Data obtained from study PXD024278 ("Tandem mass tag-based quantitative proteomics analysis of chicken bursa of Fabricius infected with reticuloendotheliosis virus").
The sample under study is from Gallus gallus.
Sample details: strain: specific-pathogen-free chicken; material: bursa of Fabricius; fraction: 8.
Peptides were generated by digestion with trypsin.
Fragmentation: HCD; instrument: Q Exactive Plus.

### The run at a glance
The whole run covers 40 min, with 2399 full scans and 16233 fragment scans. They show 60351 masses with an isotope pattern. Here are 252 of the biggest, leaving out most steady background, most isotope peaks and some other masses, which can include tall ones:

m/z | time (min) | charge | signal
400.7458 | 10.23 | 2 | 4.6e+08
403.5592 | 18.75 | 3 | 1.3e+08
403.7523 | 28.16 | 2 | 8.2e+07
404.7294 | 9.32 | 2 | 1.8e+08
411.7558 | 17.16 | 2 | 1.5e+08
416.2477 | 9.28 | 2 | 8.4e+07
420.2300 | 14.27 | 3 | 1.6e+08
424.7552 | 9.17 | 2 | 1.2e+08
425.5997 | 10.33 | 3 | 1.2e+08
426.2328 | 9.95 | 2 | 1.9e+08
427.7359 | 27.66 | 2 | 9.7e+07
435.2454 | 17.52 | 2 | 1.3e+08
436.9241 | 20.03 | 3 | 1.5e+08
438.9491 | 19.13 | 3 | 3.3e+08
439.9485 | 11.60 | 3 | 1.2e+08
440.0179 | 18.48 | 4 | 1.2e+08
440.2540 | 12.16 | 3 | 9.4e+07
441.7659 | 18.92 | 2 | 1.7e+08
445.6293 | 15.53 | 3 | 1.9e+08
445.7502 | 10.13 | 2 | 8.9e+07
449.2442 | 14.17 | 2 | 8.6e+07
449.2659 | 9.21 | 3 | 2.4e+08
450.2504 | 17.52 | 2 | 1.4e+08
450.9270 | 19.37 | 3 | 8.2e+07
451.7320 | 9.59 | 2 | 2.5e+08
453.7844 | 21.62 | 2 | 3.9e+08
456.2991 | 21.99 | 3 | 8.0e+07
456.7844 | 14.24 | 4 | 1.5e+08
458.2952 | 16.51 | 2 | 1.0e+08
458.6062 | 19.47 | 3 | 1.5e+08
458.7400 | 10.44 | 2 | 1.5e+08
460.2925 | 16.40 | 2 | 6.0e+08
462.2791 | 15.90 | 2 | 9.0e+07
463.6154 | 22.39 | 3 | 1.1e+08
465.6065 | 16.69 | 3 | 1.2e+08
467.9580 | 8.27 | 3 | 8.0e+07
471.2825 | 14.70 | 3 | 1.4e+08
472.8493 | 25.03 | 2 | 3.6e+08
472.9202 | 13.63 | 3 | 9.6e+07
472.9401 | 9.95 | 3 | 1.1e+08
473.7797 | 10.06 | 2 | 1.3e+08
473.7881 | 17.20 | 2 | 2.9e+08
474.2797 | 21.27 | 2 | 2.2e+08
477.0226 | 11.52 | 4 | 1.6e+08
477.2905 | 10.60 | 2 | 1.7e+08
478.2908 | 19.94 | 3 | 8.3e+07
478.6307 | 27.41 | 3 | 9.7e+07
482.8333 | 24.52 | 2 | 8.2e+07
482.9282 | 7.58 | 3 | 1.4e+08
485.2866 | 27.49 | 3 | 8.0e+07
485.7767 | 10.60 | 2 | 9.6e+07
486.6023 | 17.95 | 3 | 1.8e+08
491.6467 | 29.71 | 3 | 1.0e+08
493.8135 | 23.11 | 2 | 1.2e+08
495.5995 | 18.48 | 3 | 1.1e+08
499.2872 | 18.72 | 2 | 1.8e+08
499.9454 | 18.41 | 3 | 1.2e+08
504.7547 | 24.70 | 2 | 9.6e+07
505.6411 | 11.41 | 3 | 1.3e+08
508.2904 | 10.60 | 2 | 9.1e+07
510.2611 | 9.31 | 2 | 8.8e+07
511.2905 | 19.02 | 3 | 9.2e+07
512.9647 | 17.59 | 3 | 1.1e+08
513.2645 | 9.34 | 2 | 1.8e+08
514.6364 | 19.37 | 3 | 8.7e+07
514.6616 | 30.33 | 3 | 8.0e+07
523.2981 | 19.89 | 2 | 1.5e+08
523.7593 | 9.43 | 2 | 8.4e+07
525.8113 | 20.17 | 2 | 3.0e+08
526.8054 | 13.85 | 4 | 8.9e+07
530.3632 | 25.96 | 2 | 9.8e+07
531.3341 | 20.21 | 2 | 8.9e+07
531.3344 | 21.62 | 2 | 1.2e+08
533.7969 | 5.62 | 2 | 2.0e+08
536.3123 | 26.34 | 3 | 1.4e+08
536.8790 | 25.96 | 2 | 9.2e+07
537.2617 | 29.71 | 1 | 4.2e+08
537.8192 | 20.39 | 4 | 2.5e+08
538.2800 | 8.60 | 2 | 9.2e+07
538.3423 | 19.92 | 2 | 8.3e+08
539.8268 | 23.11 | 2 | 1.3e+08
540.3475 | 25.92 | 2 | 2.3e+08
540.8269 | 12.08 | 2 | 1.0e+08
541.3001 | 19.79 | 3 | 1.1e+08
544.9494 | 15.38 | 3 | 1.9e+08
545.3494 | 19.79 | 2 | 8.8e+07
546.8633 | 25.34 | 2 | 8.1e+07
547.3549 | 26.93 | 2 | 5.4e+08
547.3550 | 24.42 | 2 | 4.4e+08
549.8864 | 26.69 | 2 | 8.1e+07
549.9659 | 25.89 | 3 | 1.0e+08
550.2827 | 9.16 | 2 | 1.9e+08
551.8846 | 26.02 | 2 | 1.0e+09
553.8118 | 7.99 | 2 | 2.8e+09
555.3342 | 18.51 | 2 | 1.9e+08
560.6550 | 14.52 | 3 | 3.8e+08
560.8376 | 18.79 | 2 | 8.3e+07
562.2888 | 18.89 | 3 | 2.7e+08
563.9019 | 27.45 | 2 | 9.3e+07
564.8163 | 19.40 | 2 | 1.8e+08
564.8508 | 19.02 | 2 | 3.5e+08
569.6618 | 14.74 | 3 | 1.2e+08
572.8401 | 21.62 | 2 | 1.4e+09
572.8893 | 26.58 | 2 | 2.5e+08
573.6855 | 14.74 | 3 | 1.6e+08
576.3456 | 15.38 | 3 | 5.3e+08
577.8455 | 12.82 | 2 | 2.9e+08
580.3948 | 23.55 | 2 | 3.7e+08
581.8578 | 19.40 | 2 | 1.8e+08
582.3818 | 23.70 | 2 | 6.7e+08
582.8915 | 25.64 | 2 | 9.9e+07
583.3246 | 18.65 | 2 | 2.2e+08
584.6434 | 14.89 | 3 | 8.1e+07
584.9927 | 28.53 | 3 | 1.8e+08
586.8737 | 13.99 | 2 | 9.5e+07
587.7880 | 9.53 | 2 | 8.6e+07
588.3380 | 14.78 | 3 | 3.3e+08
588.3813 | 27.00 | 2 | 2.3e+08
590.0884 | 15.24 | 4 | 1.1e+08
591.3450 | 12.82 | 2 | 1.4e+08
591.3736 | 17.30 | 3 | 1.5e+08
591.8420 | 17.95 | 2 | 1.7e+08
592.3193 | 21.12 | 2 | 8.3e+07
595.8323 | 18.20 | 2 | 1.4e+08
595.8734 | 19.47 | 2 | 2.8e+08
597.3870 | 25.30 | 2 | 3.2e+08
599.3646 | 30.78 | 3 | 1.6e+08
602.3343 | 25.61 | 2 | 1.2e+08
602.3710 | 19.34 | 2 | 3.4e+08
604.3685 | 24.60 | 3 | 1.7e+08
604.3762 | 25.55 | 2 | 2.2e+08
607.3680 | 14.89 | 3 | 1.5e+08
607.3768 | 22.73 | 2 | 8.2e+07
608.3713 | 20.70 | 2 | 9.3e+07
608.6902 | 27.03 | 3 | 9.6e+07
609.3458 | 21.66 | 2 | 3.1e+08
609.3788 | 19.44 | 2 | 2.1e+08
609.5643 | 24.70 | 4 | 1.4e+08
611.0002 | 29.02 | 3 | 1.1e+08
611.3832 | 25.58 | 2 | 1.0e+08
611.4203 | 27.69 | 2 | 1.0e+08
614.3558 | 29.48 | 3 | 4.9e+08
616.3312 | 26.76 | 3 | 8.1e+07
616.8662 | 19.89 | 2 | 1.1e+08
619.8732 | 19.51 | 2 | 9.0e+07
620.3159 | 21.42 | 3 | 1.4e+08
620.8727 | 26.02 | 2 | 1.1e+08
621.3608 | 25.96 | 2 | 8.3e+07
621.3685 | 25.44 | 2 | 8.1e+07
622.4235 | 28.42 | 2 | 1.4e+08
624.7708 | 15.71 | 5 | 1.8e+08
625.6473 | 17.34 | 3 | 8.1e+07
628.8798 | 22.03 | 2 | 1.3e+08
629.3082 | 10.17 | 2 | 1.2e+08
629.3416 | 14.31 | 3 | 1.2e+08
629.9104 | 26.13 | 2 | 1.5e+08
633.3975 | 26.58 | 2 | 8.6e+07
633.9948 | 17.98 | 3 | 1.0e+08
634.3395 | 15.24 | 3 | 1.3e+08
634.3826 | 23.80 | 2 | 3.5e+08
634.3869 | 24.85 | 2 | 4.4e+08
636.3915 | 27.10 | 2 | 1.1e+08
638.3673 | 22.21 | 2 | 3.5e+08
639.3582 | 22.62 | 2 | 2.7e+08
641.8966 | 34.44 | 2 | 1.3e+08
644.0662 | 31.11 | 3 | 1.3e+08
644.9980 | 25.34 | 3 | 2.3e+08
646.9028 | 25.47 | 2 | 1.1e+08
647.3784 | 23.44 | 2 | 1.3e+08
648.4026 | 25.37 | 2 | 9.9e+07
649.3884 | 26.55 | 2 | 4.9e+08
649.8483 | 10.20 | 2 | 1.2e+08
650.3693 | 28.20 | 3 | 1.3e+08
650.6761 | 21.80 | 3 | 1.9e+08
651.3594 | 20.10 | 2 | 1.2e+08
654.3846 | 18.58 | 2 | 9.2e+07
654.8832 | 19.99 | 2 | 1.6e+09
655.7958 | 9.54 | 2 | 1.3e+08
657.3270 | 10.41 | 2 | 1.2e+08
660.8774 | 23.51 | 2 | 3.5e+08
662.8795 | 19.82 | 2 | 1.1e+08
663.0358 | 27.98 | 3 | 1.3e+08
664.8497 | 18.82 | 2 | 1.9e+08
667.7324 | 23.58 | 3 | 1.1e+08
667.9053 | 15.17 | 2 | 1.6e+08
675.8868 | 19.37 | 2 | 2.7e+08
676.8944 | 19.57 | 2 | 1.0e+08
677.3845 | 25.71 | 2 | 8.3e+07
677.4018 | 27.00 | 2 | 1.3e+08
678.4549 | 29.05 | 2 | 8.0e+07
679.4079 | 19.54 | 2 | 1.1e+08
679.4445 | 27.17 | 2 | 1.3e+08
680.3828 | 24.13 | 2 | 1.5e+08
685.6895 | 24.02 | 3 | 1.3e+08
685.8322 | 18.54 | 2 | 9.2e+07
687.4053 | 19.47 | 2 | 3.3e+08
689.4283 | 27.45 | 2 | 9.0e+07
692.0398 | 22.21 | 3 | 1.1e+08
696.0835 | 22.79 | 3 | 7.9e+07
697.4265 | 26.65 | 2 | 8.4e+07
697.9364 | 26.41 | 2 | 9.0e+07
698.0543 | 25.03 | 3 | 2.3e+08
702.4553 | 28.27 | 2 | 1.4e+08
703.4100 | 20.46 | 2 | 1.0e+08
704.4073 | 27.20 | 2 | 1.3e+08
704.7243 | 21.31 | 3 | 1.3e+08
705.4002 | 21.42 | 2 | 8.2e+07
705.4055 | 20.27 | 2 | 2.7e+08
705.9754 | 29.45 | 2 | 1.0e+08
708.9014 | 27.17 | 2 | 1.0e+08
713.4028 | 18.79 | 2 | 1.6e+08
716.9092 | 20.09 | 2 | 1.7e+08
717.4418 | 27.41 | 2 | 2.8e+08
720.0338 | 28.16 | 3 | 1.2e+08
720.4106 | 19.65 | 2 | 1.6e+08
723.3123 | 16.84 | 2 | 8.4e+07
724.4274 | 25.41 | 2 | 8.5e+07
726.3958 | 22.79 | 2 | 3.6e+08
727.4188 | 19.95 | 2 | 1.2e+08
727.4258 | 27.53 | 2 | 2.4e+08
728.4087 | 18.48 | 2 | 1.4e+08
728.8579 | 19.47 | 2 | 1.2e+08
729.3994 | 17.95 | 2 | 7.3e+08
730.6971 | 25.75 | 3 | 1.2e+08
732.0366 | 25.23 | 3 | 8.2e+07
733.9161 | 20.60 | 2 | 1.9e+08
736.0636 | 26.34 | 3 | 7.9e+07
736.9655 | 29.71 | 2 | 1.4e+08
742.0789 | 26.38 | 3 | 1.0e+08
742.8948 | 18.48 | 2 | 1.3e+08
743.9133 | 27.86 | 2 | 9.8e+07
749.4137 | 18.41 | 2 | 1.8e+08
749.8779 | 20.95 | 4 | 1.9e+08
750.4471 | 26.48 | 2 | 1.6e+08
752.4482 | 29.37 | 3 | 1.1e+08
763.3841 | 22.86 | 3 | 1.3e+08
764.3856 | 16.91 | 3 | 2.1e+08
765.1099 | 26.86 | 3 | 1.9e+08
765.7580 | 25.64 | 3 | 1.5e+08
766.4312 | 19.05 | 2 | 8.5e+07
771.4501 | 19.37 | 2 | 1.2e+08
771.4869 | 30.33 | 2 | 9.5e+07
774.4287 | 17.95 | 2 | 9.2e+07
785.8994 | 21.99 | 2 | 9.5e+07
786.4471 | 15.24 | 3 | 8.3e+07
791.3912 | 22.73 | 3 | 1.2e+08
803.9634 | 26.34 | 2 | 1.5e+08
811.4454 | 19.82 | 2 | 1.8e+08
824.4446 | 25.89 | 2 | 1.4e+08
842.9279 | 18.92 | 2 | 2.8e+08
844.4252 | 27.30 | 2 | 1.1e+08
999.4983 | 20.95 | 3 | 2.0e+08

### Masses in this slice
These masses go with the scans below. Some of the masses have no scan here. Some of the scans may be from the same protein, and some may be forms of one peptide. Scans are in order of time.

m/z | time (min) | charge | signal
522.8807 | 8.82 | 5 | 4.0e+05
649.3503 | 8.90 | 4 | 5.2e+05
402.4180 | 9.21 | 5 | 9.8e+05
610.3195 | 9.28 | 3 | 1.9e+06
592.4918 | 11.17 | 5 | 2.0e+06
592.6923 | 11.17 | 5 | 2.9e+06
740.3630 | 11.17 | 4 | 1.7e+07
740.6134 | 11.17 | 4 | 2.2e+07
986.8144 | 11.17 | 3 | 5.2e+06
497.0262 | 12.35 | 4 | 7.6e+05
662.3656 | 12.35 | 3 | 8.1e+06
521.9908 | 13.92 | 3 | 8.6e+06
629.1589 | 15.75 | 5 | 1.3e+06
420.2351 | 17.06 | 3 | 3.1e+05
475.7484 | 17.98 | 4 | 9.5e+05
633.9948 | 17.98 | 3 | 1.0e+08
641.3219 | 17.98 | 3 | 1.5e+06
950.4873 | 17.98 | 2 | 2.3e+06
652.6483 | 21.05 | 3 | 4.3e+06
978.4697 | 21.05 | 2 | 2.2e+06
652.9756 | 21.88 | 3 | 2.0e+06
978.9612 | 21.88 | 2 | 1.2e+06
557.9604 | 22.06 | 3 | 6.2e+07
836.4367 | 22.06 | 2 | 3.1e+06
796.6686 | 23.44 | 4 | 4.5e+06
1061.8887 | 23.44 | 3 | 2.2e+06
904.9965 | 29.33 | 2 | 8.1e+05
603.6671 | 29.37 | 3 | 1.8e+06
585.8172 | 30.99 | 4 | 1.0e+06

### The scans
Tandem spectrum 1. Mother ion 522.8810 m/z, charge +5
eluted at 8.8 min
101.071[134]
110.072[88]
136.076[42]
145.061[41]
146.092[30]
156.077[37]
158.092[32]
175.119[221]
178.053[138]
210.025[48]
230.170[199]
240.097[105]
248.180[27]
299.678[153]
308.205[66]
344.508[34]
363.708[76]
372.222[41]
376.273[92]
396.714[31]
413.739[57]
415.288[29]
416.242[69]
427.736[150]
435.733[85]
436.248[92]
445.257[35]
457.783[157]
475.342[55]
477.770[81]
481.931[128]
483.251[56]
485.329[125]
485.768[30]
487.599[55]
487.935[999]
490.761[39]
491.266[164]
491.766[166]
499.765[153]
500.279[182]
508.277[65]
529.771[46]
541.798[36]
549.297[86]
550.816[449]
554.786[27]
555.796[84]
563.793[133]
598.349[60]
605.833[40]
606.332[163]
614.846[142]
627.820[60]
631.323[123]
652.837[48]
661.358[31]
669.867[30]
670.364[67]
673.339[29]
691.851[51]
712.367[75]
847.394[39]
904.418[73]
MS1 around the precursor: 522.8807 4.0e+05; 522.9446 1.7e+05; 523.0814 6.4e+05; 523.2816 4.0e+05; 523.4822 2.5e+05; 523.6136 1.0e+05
Best hit: no confident match

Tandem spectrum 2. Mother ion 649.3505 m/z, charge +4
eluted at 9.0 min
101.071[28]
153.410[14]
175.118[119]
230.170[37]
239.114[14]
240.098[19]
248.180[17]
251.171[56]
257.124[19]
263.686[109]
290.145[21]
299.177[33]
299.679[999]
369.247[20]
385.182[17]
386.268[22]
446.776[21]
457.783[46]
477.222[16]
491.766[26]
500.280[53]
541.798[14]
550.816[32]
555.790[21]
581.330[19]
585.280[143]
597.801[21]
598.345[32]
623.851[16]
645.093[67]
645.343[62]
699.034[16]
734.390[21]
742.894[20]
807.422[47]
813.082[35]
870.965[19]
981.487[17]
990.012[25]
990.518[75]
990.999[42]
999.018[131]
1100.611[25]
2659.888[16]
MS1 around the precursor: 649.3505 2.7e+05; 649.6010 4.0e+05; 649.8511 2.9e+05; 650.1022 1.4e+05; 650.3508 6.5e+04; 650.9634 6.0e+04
Best hit: [TMT6plex]-RPDQQQQQQQGEGK[TMT6plex]PIDR
Reliability: 0.99
From: SERPINE1 mRNA binding protein 1 (SERBP1, A0A8V1A031)
Ion assignments:
  101.071 immonium Q
  175.118 y1
  230.170 tag ion
  257.124 int QQ
  290.145 y2
  299.679 b3²⁺
  385.182 int QQQ
  386.268 b1
  457.783 y6²⁺
  491.766 b6²⁺
  500.280 y4
  550.816 y8²⁺
  555.790 b7²⁺
  581.330 b3-NH3
  598.345 b3
  645.093 p-NH3⁴⁺
  645.343 p-NH3⁴⁺ M+1
  699.034 b14³⁺
  734.390 y11-NH3²⁺
  742.894 y11²⁺
  807.422 b17³⁺
  870.965 y13²⁺
  990.012 y15-H2O²⁺
  990.518 y15-NH3²⁺
  999.018 y15²⁺
  1100.611 y8

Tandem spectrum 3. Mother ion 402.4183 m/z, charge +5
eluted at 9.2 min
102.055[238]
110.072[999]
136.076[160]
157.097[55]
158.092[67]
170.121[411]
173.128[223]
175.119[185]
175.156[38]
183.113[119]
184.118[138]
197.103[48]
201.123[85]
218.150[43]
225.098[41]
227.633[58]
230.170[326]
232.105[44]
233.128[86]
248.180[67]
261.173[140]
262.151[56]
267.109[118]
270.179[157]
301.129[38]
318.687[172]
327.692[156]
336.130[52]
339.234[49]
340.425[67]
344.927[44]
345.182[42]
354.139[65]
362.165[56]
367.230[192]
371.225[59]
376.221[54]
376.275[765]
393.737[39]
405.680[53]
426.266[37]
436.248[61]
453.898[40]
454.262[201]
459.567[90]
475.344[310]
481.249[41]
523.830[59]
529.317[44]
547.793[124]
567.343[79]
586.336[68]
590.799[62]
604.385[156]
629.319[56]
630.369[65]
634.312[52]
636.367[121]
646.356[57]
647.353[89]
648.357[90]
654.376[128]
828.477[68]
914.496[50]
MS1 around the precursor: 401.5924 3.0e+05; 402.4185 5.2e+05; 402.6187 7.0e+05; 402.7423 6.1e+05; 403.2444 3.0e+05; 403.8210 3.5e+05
Best hit: [TMT6plex]-HSISPYHESHEVK[TMT6plex]
Reliability: 0.99
From: SON DNA and RNA binding protein (SON, A0A8V0YE42)
Ion assignments:
  102.055 immonium E
  110.072 immonium H
  136.076 immonium Y
  173.128 int SI-CO
  183.113 int SI-H2O
  184.118 b1²⁺
  197.103 int SH-CO
  201.123 int SI
  225.098 int SH
  227.633 b2²⁺
  230.170 tag ion
  267.109 int HE
  301.129 int YH
  318.687 b4-H2O²⁺
  327.692 b4²⁺
  336.130 int HES-H2O
  339.234 a1
  354.139 int HES
  367.230 b1
  371.225 y4²⁺
  376.221 b5²⁺
  376.275 y1
  426.266 a2
  436.248 b2-H2O
  454.262 b2
  475.344 y2
  481.249 y10³⁺
  547.793 y7²⁺
  567.343 b3
  590.799 b8²⁺
  604.385 y3
  629.319 y8²⁺
  634.312 b9²⁺
  636.367 b4-H2O
  654.376 b4
  828.477 y5
  914.496 b6

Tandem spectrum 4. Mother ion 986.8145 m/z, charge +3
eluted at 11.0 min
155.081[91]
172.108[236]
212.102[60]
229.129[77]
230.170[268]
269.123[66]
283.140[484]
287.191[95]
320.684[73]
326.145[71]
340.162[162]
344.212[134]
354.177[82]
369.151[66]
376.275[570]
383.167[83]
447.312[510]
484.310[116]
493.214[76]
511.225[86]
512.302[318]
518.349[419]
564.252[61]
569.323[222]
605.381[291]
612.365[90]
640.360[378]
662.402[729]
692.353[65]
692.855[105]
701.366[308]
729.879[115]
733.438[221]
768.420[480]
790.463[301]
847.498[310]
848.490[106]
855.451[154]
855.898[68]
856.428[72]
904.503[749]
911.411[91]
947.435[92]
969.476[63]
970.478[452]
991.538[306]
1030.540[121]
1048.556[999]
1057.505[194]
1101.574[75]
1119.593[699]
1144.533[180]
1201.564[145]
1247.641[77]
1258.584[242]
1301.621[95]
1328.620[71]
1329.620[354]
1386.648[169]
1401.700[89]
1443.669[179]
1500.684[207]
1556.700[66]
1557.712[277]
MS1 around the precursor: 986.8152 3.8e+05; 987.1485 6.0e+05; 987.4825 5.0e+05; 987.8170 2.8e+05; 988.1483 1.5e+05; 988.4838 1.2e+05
Best hit: [TMT6plex]-GGPAGAQSN[Deamidated]SSGGAGGGGPGQAGSGGGAGSAAK[TMT6plex]
Reliability: 0.99
From: SERPINE1 mRNA binding protein 1 (SERBP1, A0A8V1A031)
Ion assignments:
  155.081 int GP
  212.102 int GGP
  230.170 tag ion
  269.123 int GGGP
  283.140 int PGQ
  287.191 b1
  340.162 int GPGQ
  344.212 b2
  354.177 int PGQA
  376.275 y1
  447.312 y2
  484.310 a4
  512.302 b4
  518.349 y3
  569.323 b5
  605.381 y4
  612.365 a6
  640.360 b6
  662.402 y5
  692.855 y15-NH3²⁺
  701.366 y15²⁺
  729.879 y16²⁺
  733.438 y6
  768.420 b7
  790.463 y7
  855.451 b8
  904.503 y9
  970.478 b9
  991.538 y10
  1030.540 y11-H2O
  1048.556 y11
  1057.505 b10
  1101.574 y12-H2O
  1119.593 y12
  1144.533 b11
  1201.564 b12
  1247.641 y13
  1258.584 b13
  1301.621 a14
  1329.620 b14
  1386.648 b15
  1443.669 b16
  1500.684 b17
  1557.712 b18

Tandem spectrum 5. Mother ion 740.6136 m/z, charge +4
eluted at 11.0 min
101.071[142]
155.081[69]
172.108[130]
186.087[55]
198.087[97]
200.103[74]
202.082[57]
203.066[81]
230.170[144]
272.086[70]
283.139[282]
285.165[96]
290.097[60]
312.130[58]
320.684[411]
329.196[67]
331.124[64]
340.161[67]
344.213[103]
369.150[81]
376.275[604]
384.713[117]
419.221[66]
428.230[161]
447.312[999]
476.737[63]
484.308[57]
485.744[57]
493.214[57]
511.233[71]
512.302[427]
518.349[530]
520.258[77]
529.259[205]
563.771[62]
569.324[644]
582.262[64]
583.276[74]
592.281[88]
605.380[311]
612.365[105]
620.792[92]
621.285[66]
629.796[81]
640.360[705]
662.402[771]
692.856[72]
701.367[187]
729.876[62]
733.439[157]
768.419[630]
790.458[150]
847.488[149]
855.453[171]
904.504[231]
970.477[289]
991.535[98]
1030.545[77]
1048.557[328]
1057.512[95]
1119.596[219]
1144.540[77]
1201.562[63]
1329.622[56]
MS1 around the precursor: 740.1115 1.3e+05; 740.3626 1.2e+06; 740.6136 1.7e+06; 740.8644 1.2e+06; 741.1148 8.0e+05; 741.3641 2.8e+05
Best hit: [TMT6plex]-GGPAGAQSN[Deamidated]SSGGAGGGGPGQAGSGGGAGSAAK[TMT6plex] via the M+1 peak
Reliability: 0.90
From: SERPINE1 mRNA binding protein 1 (SERBP1, A0A8V1A031)
Ion assignments:
  101.071 immonium Q
  155.081 int GP
  172.108 int AQ-CO
  186.087 int GQ
  200.103 int AQ
  202.082 int SGG
  203.066 int SN[Deamidated]
  230.170 tag ion
  272.086 int SN[Deamidated]S-H2O
  283.139 int PGQ
  290.097 int SN[Deamidated]S
  331.124 int QSN[Deamidated]
  340.161 int GPGQ
  344.213 b2
  376.275 y1
  447.312 y2
  484.308 a4
  512.302 b4
  518.349 y3
  569.324 b5
  605.380 y4
  612.365 a6
  640.360 b6
  662.402 y5
  692.856 y15-NH3²⁺
  701.367 y15²⁺
  729.876 y16²⁺
  733.439 y6
  768.419 b7
  790.458 y7
  847.488 y8
  855.453 b8
  904.504 y9
  970.477 b9
  991.535 y10
  1030.545 y11-H2O
  1048.557 y11
  1057.512 b10
  1119.596 y12
  1144.540 b11
  1201.562 b12
  1329.622 b14

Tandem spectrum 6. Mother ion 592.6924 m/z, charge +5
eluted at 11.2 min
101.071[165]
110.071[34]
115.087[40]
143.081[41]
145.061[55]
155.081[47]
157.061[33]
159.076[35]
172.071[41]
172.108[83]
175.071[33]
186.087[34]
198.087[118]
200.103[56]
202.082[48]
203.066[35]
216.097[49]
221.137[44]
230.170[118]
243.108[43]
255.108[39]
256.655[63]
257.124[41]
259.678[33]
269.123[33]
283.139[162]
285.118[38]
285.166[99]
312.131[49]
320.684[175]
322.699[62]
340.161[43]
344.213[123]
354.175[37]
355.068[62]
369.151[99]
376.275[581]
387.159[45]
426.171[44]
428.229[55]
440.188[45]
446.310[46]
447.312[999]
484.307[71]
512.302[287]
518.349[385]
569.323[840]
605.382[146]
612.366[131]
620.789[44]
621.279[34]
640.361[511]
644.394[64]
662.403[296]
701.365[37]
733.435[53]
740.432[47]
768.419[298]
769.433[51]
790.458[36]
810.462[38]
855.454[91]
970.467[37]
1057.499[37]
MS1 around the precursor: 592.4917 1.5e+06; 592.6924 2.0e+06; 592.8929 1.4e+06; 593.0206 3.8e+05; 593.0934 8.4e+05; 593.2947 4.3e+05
Best hit: [TMT6plex]-GGPAGAQSN[Deamidated]SSGGAGGGGPGQAGSGGGAGSAAK[TMT6plex] via the M+1 peak
Reliability: 0.90
From: SERPINE1 mRNA binding protein 1 (SERBP1, A0A8V1A031)
Ion assignments:
  101.071 immonium Q
  115.087 int AA-CO
  143.081 int AA
  145.061 int SG
  155.081 int GP
  157.061 int SS-H2O
  159.076 int SA
  172.071 int GGG
  172.108 int AQ-CO
  175.071 int SS
  186.087 int GQ
  198.087 int QS-H2O
  200.103 int AQ
  202.082 int SGG
  203.066 int SN[Deamidated]
  216.097 int QS
  230.170 tag ion
  243.108 int GGAG
  257.124 int GAQ
  259.678 y3²⁺
  269.123 int GGGP
  283.139 int PGQ
  322.699 y5-H2O²⁺
  340.161 int GPGQ
  344.213 b2
  354.175 int PGQA
  376.275 y1
  447.312 y2
  484.307 a4
  512.302 b4
  518.349 y3
  569.323 b5
  605.382 y4
  612.366 a6
  640.361 b6
  644.394 y5-H2O
  662.403 y5
  701.365 y15²⁺
  733.435 y6
  768.419 b7
  790.458 y7
  855.454 b8

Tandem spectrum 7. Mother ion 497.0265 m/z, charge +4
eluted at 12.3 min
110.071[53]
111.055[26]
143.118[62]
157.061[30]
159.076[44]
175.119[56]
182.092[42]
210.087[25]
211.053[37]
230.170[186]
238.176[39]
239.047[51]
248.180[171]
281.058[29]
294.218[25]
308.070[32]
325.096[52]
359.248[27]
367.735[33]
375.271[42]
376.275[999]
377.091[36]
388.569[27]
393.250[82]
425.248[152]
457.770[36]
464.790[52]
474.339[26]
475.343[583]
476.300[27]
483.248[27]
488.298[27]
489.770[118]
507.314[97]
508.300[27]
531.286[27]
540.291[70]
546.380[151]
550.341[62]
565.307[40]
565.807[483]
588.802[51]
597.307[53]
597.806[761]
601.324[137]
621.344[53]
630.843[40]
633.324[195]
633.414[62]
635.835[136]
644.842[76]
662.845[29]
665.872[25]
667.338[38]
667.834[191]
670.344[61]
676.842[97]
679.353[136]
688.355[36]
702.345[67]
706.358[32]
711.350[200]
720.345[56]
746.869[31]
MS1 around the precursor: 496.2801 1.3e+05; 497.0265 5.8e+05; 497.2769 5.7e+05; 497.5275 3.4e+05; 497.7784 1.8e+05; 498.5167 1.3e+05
Best hit: [TMT6plex]-K[TMT6plex]M[Oxidation]DETDASSAVK[TMT6plex]
Reliability: 0.99
From: TAR DNA-binding protein 43 (TARDBP, Q5ZLN5)
Ion assignments:
  159.076 int AS
  230.170 tag ion
  238.176 y2²⁺
  294.218 b1²⁺
  359.248 y1-NH3
  367.735 b2²⁺
  376.275 y1
  425.248 b3²⁺
  475.343 y2
  489.770 b4²⁺
  531.286 b5-H2O²⁺
  540.291 b5²⁺
  546.380 y3
  588.802 b6-H2O²⁺
  597.806 b6²⁺
  633.324 b7²⁺
  633.414 y4
  667.834 b8-H2O²⁺
  676.842 b8²⁺
  711.350 b9-H2O²⁺
  746.869 b10-H2O²⁺

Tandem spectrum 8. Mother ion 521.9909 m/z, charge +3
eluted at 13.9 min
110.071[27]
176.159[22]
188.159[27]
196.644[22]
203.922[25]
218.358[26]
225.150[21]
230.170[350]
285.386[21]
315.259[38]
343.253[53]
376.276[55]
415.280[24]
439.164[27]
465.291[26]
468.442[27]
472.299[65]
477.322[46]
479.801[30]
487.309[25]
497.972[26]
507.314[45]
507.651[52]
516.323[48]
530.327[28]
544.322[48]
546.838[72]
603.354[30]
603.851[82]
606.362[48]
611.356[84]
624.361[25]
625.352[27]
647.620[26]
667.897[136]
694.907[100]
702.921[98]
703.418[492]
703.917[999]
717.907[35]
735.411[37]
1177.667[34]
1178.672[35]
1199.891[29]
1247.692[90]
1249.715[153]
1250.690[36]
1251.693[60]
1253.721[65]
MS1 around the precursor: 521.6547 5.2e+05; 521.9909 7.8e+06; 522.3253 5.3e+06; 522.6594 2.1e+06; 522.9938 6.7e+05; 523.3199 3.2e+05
Best hit: [TMT6plex]-LEK[TMT6plex]EETK[TMT6plex]
Reliability: 0.99
From: cAMP-dependent protein kinase type I-alpha regulatory subunit (PRKAR1A, Q5ZM91)
Ion assignments:
  230.170 tag ion
  315.259 a1
  343.253 b1
  376.276 y1
  415.280 b3²⁺
  472.299 b2
  477.322 y2
  479.801 b4²⁺
  544.322 b5²⁺
  546.838 y5²⁺
  606.362 y3
  611.356 y6²⁺
  735.411 y4

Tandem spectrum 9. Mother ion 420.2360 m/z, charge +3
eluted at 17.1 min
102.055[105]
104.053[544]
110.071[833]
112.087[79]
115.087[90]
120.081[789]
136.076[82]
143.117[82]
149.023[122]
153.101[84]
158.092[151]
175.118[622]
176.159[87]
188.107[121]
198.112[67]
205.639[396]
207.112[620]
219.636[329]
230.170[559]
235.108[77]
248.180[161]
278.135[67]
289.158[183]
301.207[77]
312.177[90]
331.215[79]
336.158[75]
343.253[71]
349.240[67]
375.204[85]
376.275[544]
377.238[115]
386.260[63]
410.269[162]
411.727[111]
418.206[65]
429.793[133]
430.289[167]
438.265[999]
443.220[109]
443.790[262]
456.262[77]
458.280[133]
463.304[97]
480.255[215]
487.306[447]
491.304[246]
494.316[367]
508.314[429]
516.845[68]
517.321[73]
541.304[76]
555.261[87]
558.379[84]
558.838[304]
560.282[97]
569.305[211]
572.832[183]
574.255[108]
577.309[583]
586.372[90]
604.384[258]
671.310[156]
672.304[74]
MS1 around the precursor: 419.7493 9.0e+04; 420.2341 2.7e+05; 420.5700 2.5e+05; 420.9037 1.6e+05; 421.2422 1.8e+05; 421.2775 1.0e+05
Best hit: unassigned

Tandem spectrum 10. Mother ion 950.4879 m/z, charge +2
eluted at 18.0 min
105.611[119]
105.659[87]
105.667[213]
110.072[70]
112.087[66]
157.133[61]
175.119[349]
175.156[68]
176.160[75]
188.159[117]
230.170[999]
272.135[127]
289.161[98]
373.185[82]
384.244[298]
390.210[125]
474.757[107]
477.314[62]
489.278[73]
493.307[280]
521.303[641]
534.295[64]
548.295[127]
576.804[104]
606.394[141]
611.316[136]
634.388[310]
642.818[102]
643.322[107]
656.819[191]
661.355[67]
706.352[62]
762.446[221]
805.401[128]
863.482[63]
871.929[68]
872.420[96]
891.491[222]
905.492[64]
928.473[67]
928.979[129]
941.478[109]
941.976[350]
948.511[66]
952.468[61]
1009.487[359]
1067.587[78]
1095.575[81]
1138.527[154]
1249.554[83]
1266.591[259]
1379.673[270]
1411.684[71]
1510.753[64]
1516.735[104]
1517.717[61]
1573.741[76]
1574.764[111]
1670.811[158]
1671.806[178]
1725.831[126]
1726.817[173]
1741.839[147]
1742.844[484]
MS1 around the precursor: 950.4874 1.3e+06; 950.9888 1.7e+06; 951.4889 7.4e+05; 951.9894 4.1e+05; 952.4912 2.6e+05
Best hit: [TMT6plex]-PGHLQEGFGC[Carbamidomethyl]VVTNR
Reliability: 0.99
From: SERPINE1 mRNA binding protein 1 (SERBP1, A0A8V1A031)
Ion assignments:
  110.072 immonium H
  112.087 immonium R-NH3
  175.119 y1
  230.170 tag ion
  272.135 y2-NH3
  289.161 y2
  373.185 y3-NH3
  384.244 b2
  390.210 y3
  474.757 b7²⁺
  489.278 y4
  493.307 a3
  521.303 b3
  548.295 b8²⁺
  576.804 b9²⁺
  606.394 a4
  634.388 b4
  656.819 b10²⁺
  706.352 b11²⁺
  762.446 b5
  805.401 y7
  891.491 b6
  941.478 p-H2O²⁺
  941.976 p-NH3²⁺
  948.511 b7
  952.468 y8
  1009.487 y9
  1067.587 a8
  1095.575 b8
  1138.527 y10
  1249.554 y11-NH3
  1266.591 y11
  1379.673 y12
  1411.684 b11
  1510.753 b12
  1516.735 y13
  1573.741 y14

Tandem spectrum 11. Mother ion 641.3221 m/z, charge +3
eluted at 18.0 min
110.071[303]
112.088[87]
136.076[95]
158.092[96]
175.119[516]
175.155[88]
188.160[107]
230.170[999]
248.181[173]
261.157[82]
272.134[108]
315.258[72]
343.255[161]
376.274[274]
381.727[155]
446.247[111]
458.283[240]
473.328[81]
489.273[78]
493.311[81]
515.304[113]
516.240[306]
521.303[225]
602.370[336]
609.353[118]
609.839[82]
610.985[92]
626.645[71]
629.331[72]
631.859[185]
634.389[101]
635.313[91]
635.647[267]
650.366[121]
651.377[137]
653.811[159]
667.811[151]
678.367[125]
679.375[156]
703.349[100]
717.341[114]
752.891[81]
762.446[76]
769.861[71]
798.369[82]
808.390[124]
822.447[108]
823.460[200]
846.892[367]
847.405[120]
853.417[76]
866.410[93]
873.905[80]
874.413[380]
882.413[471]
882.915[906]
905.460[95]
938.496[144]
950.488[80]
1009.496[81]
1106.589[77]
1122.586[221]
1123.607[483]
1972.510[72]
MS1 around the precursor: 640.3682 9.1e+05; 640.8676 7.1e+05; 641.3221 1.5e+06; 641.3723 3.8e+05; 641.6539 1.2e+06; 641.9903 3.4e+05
Compared with scan 10, this peptide measures about 21.98 Da heavier. The peaks in common include that scan's b3, b4, b5, y1, y4 and y9. Shifted by that mass, divided by the ion's charge: scan 10's b10²⁺ to 667.811, b11²⁺ to 717.341.
Best hit: [TMT6plex]-PGHLQEGFGC[Carbamidomethyl]VVTNR and a sodium ion in place of a proton (+21.982 Da), position not fixed by the fragments
Reliability: 0.90
From: SERPINE1 mRNA binding protein 1 (SERBP1, A0A8V1A031)
Ion assignments:
  110.071 immonium H
  112.088 immonium R-NH3
  158.092 y1-NH3
  175.119 y1
  230.170 tag ion
  261.157 b3²⁺
  272.134 y2-NH3
  381.727 b5²⁺
  489.273 y4
  493.311 a3
  521.303 b3
  634.389 b4
  635.313 p-H2O³⁺
  635.647 p-NH3³⁺
  667.811 b10²⁺
  717.341 b11²⁺
  762.446 b5
  769.861 y13²⁺
  798.369 y14²⁺
  808.390 b13-H2O²⁺
  874.413 b14²⁺
  1009.496 y9

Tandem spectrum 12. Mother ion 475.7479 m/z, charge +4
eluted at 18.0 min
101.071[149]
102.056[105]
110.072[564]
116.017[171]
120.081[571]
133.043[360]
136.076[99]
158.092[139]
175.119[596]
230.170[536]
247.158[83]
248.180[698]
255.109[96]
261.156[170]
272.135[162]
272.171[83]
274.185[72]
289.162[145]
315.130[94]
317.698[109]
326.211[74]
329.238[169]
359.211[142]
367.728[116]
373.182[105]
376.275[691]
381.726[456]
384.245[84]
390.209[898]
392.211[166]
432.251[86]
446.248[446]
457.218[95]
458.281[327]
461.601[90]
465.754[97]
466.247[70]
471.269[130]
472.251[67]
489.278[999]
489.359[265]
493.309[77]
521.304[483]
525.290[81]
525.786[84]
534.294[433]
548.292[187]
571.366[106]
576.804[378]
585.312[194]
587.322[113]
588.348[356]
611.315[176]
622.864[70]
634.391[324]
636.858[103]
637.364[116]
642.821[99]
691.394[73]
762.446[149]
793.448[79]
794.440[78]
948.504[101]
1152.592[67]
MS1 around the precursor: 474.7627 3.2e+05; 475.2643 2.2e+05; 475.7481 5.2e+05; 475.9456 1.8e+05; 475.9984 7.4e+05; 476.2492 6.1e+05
Same neutral mass as scan 10, in a different charge state and at about the same time. Shared peaks include that scan's b5, b7, b8²⁺, b9²⁺, y1, y2, y3 and y4.
Best hit: [TMT6plex]-PGHLQEGFGC[Carbamidomethyl]VVTNR
Reliability: 0.99
From: SERPINE1 mRNA binding protein 1 (SERBP1, A0A8V1A031)
Ion assignments:
  101.071 immonium Q
  102.056 immonium E
  110.072 immonium H
  120.081 immonium F
  133.043 immonium C(cam)
  158.092 y1-NH3
  175.119 y1
  230.170 tag ion
  261.156 b3²⁺
  272.135 y2-NH3
  289.162 y2
  315.130 int QEG
  317.698 b4²⁺
  373.182 y3-NH3
  381.726 b5²⁺
  384.245 b2
  390.209 y3
  446.248 b6²⁺
  465.754 b7-H2O²⁺
  466.247 b7-NH3²⁺
  471.269 y4-H2O
  472.251 y4-NH3
  489.278 y4
  493.309 a3
  521.304 b3
  548.292 b8²⁺
  576.804 b9²⁺
  588.348 y5
  634.391 b4
  762.446 b5
  948.504 b7
  1152.592 b9

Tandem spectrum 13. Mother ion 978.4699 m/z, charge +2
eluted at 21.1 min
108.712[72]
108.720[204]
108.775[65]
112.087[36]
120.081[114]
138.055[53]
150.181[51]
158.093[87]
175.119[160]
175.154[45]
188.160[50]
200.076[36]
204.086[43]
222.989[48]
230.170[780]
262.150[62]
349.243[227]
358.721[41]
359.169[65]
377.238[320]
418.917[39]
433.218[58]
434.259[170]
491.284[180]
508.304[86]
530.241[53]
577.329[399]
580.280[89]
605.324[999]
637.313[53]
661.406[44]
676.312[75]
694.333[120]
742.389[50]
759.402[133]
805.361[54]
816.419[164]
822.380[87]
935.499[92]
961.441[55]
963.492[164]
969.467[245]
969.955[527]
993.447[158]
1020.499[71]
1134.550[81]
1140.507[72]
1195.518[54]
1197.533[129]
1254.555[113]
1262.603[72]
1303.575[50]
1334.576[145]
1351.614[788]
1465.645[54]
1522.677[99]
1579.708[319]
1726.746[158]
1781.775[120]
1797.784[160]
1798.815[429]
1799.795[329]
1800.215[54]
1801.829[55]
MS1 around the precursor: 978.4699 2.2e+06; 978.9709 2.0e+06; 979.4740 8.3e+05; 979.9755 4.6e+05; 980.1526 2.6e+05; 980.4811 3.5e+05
Best hit: [TMT6plex]-FGGNPGGFGNQGGFGNSR
Reliability: 0.99
From: TAR DNA-binding protein 43 (TARDBP, Q5ZLN5)
Ion assignments:
  112.087 immonium R-NH3
  120.081 immonium F
  158.093 y1-NH3
  175.119 y1
  230.170 tag ion
  262.150 y2
  349.243 a1
  359.169 y3-NH3
  377.238 b1
  433.218 y4
  434.259 b2
  491.284 b3
  577.329 a4
  580.280 y5
  605.324 b4
  637.313 y6
  676.312 y14²⁺
  694.333 y7
  759.402 b6
  805.361 y8-NH3
  816.419 b7
  822.380 y8
  963.492 b8
  969.467 p-H2O²⁺
  969.955 p-NH3²⁺
  993.447 y10
  1020.499 b9
  1134.550 b10
  1140.507 y11
  1197.533 y12
  1254.555 y13
  1262.603 b11
  1334.576 y14-NH3
  1351.614 y14
  1465.645 y15
  1522.677 y16
  1579.708 y17

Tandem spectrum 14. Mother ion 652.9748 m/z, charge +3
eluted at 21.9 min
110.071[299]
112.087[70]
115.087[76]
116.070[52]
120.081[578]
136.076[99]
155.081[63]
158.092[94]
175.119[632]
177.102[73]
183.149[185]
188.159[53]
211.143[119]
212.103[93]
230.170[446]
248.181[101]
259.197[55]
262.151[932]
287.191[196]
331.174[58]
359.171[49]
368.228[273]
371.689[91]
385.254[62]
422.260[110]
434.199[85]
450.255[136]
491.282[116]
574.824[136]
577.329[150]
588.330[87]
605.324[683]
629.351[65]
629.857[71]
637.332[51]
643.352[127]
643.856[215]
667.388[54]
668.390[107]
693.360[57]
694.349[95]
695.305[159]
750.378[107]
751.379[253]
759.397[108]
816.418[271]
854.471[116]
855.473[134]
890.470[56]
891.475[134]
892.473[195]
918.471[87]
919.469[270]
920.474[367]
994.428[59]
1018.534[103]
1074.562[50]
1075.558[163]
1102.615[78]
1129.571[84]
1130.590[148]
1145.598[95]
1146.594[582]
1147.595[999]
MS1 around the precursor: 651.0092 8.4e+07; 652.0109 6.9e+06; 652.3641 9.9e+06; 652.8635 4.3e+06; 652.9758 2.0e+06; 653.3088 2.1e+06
Against scan 13, this peptide measures about 0.98 Da heavier. Shared peaks include that scan's b3, b4, b6, b7, y1 and y2. Shifted by that mass: scan 13's y4 to 434.199, y7 to 695.305, y10 to 994.428.
Best hit: [TMT6plex]-FGGNPGGFGNQGGFGN[Deamidated]SR
Reliability: 0.98
From: TAR DNA-binding protein 43 (TARDBP, Q5ZLN5)
Ion assignments:
  112.087 immonium R-NH3
  120.081 immonium F
  158.092 y1-NH3
  175.119 y1
  212.103 int PGG
  230.170 tag ion
  262.151 y2
  359.171 y3-H2O
  434.199 y4
  491.282 b3
  577.329 a4
  605.324 b4
  695.305 y7
  759.397 b6
  816.418 b7
  994.428 y10

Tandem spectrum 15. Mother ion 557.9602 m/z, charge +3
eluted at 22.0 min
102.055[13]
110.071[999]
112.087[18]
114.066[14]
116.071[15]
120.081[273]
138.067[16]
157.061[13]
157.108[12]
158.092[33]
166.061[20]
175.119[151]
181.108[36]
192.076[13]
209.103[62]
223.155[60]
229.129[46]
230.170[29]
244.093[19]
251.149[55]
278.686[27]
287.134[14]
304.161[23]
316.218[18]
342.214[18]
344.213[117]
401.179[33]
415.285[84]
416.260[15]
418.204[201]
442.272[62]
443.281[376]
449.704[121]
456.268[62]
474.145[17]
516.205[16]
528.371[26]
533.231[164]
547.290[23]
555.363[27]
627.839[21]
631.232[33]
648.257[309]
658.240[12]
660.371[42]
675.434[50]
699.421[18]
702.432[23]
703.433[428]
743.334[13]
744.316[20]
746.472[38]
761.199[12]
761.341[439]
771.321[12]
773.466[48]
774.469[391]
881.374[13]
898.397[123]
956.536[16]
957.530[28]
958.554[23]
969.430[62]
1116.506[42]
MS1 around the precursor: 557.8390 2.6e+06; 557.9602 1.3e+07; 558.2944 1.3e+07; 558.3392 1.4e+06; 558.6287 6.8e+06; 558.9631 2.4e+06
Best hit: [TMT6plex]-NVLFAHLDDNER
Reliability: 0.99
From: cAMP-dependent protein kinase type I-alpha regulatory subunit (PRKAR1A, Q5ZM91)
Ion assignments:
  102.055 immonium E
  110.071 immonium H
  112.087 immonium R-NH3
  120.081 immonium F
  157.108 y1-H2O
  158.092 y1-NH3
  175.119 y1
  181.108 int AH-CO
  209.103 int AH
  223.155 int HL-CO
  230.170 tag ion
  244.093 int NE
  251.149 int HL
  287.134 y2-NH3
  304.161 y2
  316.218 a1
  344.213 b1
  401.179 y3-NH3
  415.285 a2
  418.204 y3
  443.281 b2
  449.704 y7²⁺
  456.268 b6²⁺
  474.145 int DDNE
  516.205 y4-NH3
  528.371 a3
  533.231 y4
  627.839 b9²⁺
  631.232 y5-NH3
  648.257 y5
  675.434 a4
  703.433 b4
  743.334 y6-H2O
  744.316 y6-NH3
  746.472 a5
  761.341 y6
  774.469 b5
  881.374 y7-NH3
  898.397 y7
  969.430 y8
  1116.506 y9

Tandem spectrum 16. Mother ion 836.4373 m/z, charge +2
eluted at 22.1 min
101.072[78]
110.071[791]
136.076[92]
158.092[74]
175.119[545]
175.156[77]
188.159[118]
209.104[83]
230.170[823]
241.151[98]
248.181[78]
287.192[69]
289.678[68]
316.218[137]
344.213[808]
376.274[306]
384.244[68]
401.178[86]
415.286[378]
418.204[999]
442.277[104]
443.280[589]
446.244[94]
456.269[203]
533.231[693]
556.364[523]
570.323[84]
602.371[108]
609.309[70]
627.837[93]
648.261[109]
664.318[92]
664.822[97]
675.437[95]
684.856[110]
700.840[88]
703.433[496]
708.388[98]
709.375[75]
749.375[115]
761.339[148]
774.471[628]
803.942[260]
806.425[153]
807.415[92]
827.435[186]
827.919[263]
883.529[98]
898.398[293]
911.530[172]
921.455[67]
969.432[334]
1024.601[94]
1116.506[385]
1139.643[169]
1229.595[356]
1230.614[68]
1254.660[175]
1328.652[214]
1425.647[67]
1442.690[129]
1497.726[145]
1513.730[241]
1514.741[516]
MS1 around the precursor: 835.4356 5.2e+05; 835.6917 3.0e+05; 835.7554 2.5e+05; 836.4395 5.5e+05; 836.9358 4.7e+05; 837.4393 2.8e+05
Same neutral mass as scan 15, at another charge and at about the same time. Recurring here: that scan's y1, y3, y4, y5, y6, y7, y8 and y9.
Best hit: [TMT6plex]-NVLFAHLDDNER
Reliability: 0.99
From: cAMP-dependent protein kinase type I-alpha regulatory subunit (PRKAR1A, Q5ZM91)
Ion assignments:
  110.071 immonium H
  158.092 y1-NH3
  175.119 y1
  209.104 int AH
  230.170 tag ion
  316.218 a1
  344.213 b1
  401.178 y3-NH3
  415.286 a2
  418.204 y3
  443.280 b2
  456.269 b6²⁺
  533.231 y4
  556.364 b3
  570.323 b8²⁺
  627.837 b9²⁺
  648.261 y5
  675.437 a4
  684.856 b10²⁺
  703.433 b4
  749.375 b11²⁺
  761.339 y6
  774.471 b5
  827.435 p-H2O²⁺
  827.919 p-NH3²⁺
  883.529 a6
  898.398 y7
  911.530 b6
  969.432 y8
  1024.601 b7
  1116.506 y9
  1139.643 b8
  1229.595 y10
  1254.660 b9
  1328.652 y11

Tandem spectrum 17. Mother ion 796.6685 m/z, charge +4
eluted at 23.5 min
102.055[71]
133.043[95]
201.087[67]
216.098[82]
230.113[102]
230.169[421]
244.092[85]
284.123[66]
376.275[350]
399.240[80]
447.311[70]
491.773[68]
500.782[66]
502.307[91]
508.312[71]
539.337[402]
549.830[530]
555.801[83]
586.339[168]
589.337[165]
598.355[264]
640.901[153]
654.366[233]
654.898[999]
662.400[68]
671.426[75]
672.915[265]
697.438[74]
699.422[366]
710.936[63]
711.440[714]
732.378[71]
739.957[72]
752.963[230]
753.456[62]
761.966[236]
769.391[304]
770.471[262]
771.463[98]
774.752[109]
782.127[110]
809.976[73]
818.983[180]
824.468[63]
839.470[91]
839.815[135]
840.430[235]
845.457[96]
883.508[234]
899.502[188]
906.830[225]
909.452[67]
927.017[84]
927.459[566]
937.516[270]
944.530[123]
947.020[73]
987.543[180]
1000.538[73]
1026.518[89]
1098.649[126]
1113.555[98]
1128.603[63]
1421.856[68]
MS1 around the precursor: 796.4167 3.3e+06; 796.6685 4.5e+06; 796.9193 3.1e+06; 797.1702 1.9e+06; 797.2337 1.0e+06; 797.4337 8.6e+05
Best hit: [TMT6plex]-K[TMT6plex]VEGPEPLLTNESGC[Carbamidomethyl]SVSADDYK[TMT6plex] via the M+1 peak
Reliability: 0.99
From: SON DNA and RNA binding protein (SON, A0A8V0YE42)
Ion assignments:
  102.055 immonium E
  133.043 immonium C(cam)
  216.098 int TN
  230.169 tag ion
  244.092 int NE
  284.123 int EGP
  376.275 y1
  539.337 y2
  549.830 b6²⁺
  598.355 b7²⁺
  654.366 y3
  654.898 b8²⁺
  711.440 b9²⁺
  752.963 b10-H2O²⁺
  753.456 b10-NH3²⁺
  761.966 b10²⁺
  769.391 y4
  809.976 b11-H2O²⁺
  818.983 b11²⁺
  840.430 y5
  883.508 b12²⁺
  909.452 y6-H2O
  927.017 b13²⁺
  927.459 y6
  947.020 b14-NH3²⁺
  1026.518 y7
  1098.649 b6
  1113.555 y8
  1128.603 b17²⁺
  1421.856 b9

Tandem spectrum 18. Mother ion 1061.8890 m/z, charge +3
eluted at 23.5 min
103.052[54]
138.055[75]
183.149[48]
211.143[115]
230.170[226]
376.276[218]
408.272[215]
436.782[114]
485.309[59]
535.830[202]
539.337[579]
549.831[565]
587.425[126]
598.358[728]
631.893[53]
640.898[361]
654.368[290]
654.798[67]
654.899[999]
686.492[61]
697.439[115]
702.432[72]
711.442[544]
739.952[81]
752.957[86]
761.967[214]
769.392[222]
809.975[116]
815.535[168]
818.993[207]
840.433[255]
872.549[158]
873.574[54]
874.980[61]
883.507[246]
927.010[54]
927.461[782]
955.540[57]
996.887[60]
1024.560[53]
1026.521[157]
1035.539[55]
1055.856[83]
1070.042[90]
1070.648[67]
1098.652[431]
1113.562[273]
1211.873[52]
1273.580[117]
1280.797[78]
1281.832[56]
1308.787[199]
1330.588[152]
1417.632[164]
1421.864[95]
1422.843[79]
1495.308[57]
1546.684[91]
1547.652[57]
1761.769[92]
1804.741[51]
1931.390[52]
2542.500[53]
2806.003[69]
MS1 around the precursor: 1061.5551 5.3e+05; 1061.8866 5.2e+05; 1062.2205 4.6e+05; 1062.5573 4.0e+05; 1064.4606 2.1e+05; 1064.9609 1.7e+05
Best hit: [TMT6plex]-K[TMT6plex]VEGPEPLLTNESGC[Carbamidomethyl]SVSADDYK[TMT6plex] via the M+1 peak
Reliability: 0.99
From: SON DNA and RNA binding protein (SON, A0A8V0YE42)
Ion assignments:
  183.149 int PL-CO
  211.143 int PL
  230.170 tag ion
  376.276 y1
  408.272 b3²⁺
  436.782 b4²⁺
  485.309 b5²⁺
  539.337 y2
  549.831 b6²⁺
  587.425 b1
  598.358 b7²⁺
  654.368 y3
  654.899 b8²⁺
  686.492 b2
  702.432 b9-H2O²⁺
  711.442 b9²⁺
  752.957 b10-H2O²⁺
  761.967 b10²⁺
  769.392 y4
  809.975 b11-H2O²⁺
  815.535 b3
  818.993 b11²⁺
  840.433 y5
  872.549 b4
  874.980 b12-NH3²⁺
  883.507 b12²⁺
  927.010 b13²⁺
  927.461 y6
  955.540 b14²⁺
  1026.521 y7
  1035.539 b15²⁺
  1070.042 b16-H2O²⁺
  1098.652 b6
  1113.562 y8
  1273.580 y9
  1280.797 a8
  1308.787 b8
  1330.588 y10
  1417.632 y11
  1421.864 b9
  1546.684 y12
  1761.769 y14

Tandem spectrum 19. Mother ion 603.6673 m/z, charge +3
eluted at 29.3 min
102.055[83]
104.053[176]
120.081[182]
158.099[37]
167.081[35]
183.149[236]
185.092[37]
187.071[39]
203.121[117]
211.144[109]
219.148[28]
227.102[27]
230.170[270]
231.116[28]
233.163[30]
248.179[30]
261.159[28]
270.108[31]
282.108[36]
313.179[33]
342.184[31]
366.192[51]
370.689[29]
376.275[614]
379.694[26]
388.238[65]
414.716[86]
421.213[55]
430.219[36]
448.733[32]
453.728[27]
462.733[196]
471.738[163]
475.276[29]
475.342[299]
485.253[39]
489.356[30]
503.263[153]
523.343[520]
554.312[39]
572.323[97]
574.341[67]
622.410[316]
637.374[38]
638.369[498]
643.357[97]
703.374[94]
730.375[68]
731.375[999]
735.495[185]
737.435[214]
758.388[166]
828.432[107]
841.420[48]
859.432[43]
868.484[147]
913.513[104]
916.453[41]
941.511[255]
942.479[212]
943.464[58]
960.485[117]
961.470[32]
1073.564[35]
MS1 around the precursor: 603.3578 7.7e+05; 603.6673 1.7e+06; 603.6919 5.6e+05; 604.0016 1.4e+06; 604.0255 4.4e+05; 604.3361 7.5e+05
Best hit: [TMT6plex]-EGSVEPIMVDFK[TMT6plex]
Reliability: 0.99
From: SON DNA and RNA binding protein (SON, A0A8V0YE42)
Ion assignments:
  102.055 immonium E
  104.053 immonium M
  120.081 immonium F
  183.149 int PI-CO
  203.121 int MV-CO
  211.144 int PI
  227.102 int EP
  230.170 tag ion
  231.116 int MV
  342.184 int PIM
  376.275 y1
  388.238 a2
  485.253 b3-H2O
  503.263 b3
  523.343 y2
  638.369 y3
  731.375 b5
  737.435 y4
  828.432 b6
  868.484 y5
  913.513 a7
  941.511 b7
Probable second peptide in the scan: [TMT6plex]-ASPSADTTILFVK[TMT6plex], 3+, precursor 603.36. Ions: y2 475.342, b4 572.323, y3 622.410, b5 643.357, y4 735.495, b6 758.388, b7 859.432, b8 960.485, b9 1073.564

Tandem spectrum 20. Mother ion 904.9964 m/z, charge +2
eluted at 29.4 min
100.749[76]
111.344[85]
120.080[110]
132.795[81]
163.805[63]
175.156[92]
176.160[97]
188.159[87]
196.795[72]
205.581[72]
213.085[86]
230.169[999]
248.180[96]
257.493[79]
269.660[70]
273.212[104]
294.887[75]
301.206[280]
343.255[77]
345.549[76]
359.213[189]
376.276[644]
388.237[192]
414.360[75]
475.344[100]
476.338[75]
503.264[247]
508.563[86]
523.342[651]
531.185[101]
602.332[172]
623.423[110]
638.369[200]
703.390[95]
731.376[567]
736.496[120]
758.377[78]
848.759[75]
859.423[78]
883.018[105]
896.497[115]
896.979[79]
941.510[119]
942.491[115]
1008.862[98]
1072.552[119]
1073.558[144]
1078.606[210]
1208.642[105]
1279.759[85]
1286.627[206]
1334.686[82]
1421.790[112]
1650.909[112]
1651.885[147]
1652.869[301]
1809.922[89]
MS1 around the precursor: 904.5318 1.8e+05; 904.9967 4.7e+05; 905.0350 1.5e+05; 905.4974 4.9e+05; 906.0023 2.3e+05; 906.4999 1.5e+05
Same neutral mass as scan 19, in a different charge state and at about the same time. Recurring here: that scan's b3, b5, b7, y1, y2 and y3.
Best hit: [TMT6plex]-EGSVEPIMVDFK[TMT6plex]
Reliability: 0.99
From: SON DNA and RNA binding protein (SON, A0A8V0YE42)
Ion assignments:
  120.080 immonium F
  230.169 tag ion
  359.213 b1
  376.276 y1
  388.237 a2
  503.264 b3
  523.342 y2
  602.332 b4
  638.369 y3
  731.376 b5
  941.510 b7
  1072.552 b8
  1073.558 b8 M+1
  1078.606 y7

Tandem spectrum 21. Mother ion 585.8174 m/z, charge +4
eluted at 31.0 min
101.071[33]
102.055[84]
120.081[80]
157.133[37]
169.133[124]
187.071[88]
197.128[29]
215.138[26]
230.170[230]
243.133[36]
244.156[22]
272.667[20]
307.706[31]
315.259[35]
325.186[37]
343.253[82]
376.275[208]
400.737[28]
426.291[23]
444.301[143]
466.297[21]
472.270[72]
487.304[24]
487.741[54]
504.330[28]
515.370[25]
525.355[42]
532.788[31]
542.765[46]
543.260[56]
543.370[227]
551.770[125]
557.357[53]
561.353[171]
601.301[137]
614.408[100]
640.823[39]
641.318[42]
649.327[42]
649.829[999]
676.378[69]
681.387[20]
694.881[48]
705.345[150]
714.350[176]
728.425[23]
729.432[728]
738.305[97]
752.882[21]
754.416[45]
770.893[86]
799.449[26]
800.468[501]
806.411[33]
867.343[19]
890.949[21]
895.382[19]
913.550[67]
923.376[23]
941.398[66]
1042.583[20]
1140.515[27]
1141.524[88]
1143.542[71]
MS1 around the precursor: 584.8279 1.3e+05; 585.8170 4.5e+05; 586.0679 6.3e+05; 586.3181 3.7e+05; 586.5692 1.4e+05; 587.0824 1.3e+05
Best hit: [TMT6plex]-LTVADALEPVQFEDGQK[TMT6plex] + a sodium ion in place of a proton (+21.982 Da) (site open)
Reliability: 0.90
From: cAMP-dependent protein kinase type I-alpha regulatory subunit (PRKAR1A, Q5ZM91)
Ion assignments:
  101.071 immonium Q
  102.055 immonium E
  120.081 immonium F
  169.133 int PV-CO
  187.071 int AD
  197.128 int PV
  215.138 int LE-CO
  230.170 tag ion
  243.133 int LE
  244.156 y2-NH3²⁺
  272.667 y3-NH3²⁺
  315.259 a1
  325.186 int PVQ
  343.253 b1
  376.275 y1
  426.291 b2-H2O
  444.301 b2
  487.304 y2-NH3
  487.741 y6²⁺
  504.330 y2
  515.370 a3
  525.355 b3-H2O
  542.765 y7-H2O²⁺
  543.260 y7-NH3²⁺
  543.370 b3
  551.770 y7²⁺
  561.353 y3
  601.301 y8²⁺
  614.408 b4
  640.823 y9-H2O²⁺
  641.318 y9-NH3²⁺
  649.829 y9²⁺
  676.378 y4
  705.345 y10-H2O²⁺
  714.350 y10²⁺
  729.432 b5
  738.305 int PVQFE[Cation:Na]D
  770.893 y11²⁺
  800.468 b6
  806.411 y12²⁺
  913.550 b7
  1042.583 b8

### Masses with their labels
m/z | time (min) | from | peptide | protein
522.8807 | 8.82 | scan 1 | not assigned | -
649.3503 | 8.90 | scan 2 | [TMT6plex]-RPDQQQQQQQGEGK[TMT6plex]PIDR | SERBP1
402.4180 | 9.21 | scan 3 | [TMT6plex]-HSISPYHESHEVK[TMT6plex] | SON
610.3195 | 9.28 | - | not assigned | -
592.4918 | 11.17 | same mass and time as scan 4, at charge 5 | [TMT6plex]-GGPAGAQSN[Deamidated]SSGGAGGGGPGQAGSGGGAGSAAK[TMT6plex] | SERBP1
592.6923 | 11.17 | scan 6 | [TMT6plex]-GGPAGAQSN[Deamidated]SSGGAGGGGPGQAGSGGGAGSAAK[TMT6plex] via the M+1 peak | SERBP1
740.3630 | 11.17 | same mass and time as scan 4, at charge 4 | [TMT6plex]-GGPAGAQSN[Deamidated]SSGGAGGGGPGQAGSGGGAGSAAK[TMT6plex] | SERBP1
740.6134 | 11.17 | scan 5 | [TMT6plex]-GGPAGAQSN[Deamidated]SSGGAGGGGPGQAGSGGGAGSAAK[TMT6plex] via the M+1 peak | SERBP1
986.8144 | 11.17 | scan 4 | [TMT6plex]-GGPAGAQSN[Deamidated]SSGGAGGGGPGQAGSGGGAGSAAK[TMT6plex] | SERBP1
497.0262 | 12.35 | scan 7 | [TMT6plex]-K[TMT6plex]M[Oxidation]DETDASSAVK[TMT6plex] | TARDBP
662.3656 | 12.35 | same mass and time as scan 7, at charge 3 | [TMT6plex]-K[TMT6plex]M[Oxidation]DETDASSAVK[TMT6plex] | TARDBP
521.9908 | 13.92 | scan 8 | [TMT6plex]-LEK[TMT6plex]EETK[TMT6plex] | PRKAR1A
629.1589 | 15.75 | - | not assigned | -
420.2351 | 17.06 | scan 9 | not assigned | -
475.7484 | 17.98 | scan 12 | [TMT6plex]-PGHLQEGFGC[Carbamidomethyl]VVTNR | SERBP1
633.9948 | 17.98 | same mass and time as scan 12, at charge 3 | [TMT6plex]-PGHLQEGFGC[Carbamidomethyl]VVTNR | SERBP1
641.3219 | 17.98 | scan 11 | [TMT6plex]-PGHLQEGFGC[Carbamidomethyl]VVTNR + a sodium ion in place of a proton (+21.982 Da) (site open) | SERBP1
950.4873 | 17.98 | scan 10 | [TMT6plex]-PGHLQEGFGC[Carbamidomethyl]VVTNR | SERBP1
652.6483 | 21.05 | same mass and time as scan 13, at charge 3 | [TMT6plex]-FGGNPGGFGNQGGFGNSR | TARDBP
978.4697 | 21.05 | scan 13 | [TMT6plex]-FGGNPGGFGNQGGFGNSR | TARDBP
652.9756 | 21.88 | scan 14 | [TMT6plex]-FGGNPGGFGNQGGFGN[Deamidated]SR | TARDBP
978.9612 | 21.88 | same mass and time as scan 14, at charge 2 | [TMT6plex]-FGGNPGGFGNQGGFGN[Deamidated]SR | TARDBP
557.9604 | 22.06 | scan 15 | [TMT6plex]-NVLFAHLDDNER | PRKAR1A
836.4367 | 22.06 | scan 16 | [TMT6plex]-NVLFAHLDDNER | PRKAR1A
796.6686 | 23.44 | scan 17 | [TMT6plex]-K[TMT6plex]VEGPEPLLTNESGC[Carbamidomethyl]SVSADDYK[TMT6plex] via the M+1 peak | SON
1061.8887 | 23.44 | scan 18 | [TMT6plex]-K[TMT6plex]VEGPEPLLTNESGC[Carbamidomethyl]SVSADDYK[TMT6plex] via the M+1 peak | SON
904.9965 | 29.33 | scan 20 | [TMT6plex]-EGSVEPIMVDFK[TMT6plex] | SON
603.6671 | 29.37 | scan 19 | [TMT6plex]-EGSVEPIMVDFK[TMT6plex] | SON
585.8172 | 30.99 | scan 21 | [TMT6plex]-LTVADALEPVQFEDGQK[TMT6plex] and a sodium ion in place of a proton (+21.982 Da), position not fixed by the fragments | PRKAR1A

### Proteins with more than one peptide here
- Scans 2, 4, 5, 6, 10, 11 and 12: 3 peptides of SERPINE1 mRNA binding protein 1 (SERBP1, A0A8V1A031). These scans cover residues 2-16, 55-87 and 135-152 of its 448 residues.
- Scans 3, 17, 18, 19 and 20: 3 peptides of SON DNA and RNA binding protein (SON, A0A8V0YE42). These scans cover residues 614-636, 1431-1443 and 2365-2376 of its 2489 residues.
- Scans 7, 13 and 14: 2 peptides of TAR DNA-binding protein 43 (TARDBP, Q5ZLN5). These scans cover residues 84-95 and 276-293 of its 414 residues.
- Scans 8, 15, 16 and 21: 3 peptides of cAMP-dependent protein kinase type I-alpha regulatory subunit (PRKAR1A, Q5ZM91). These scans cover residues 57-63, 136-147 and 266-282 of its 382 residues.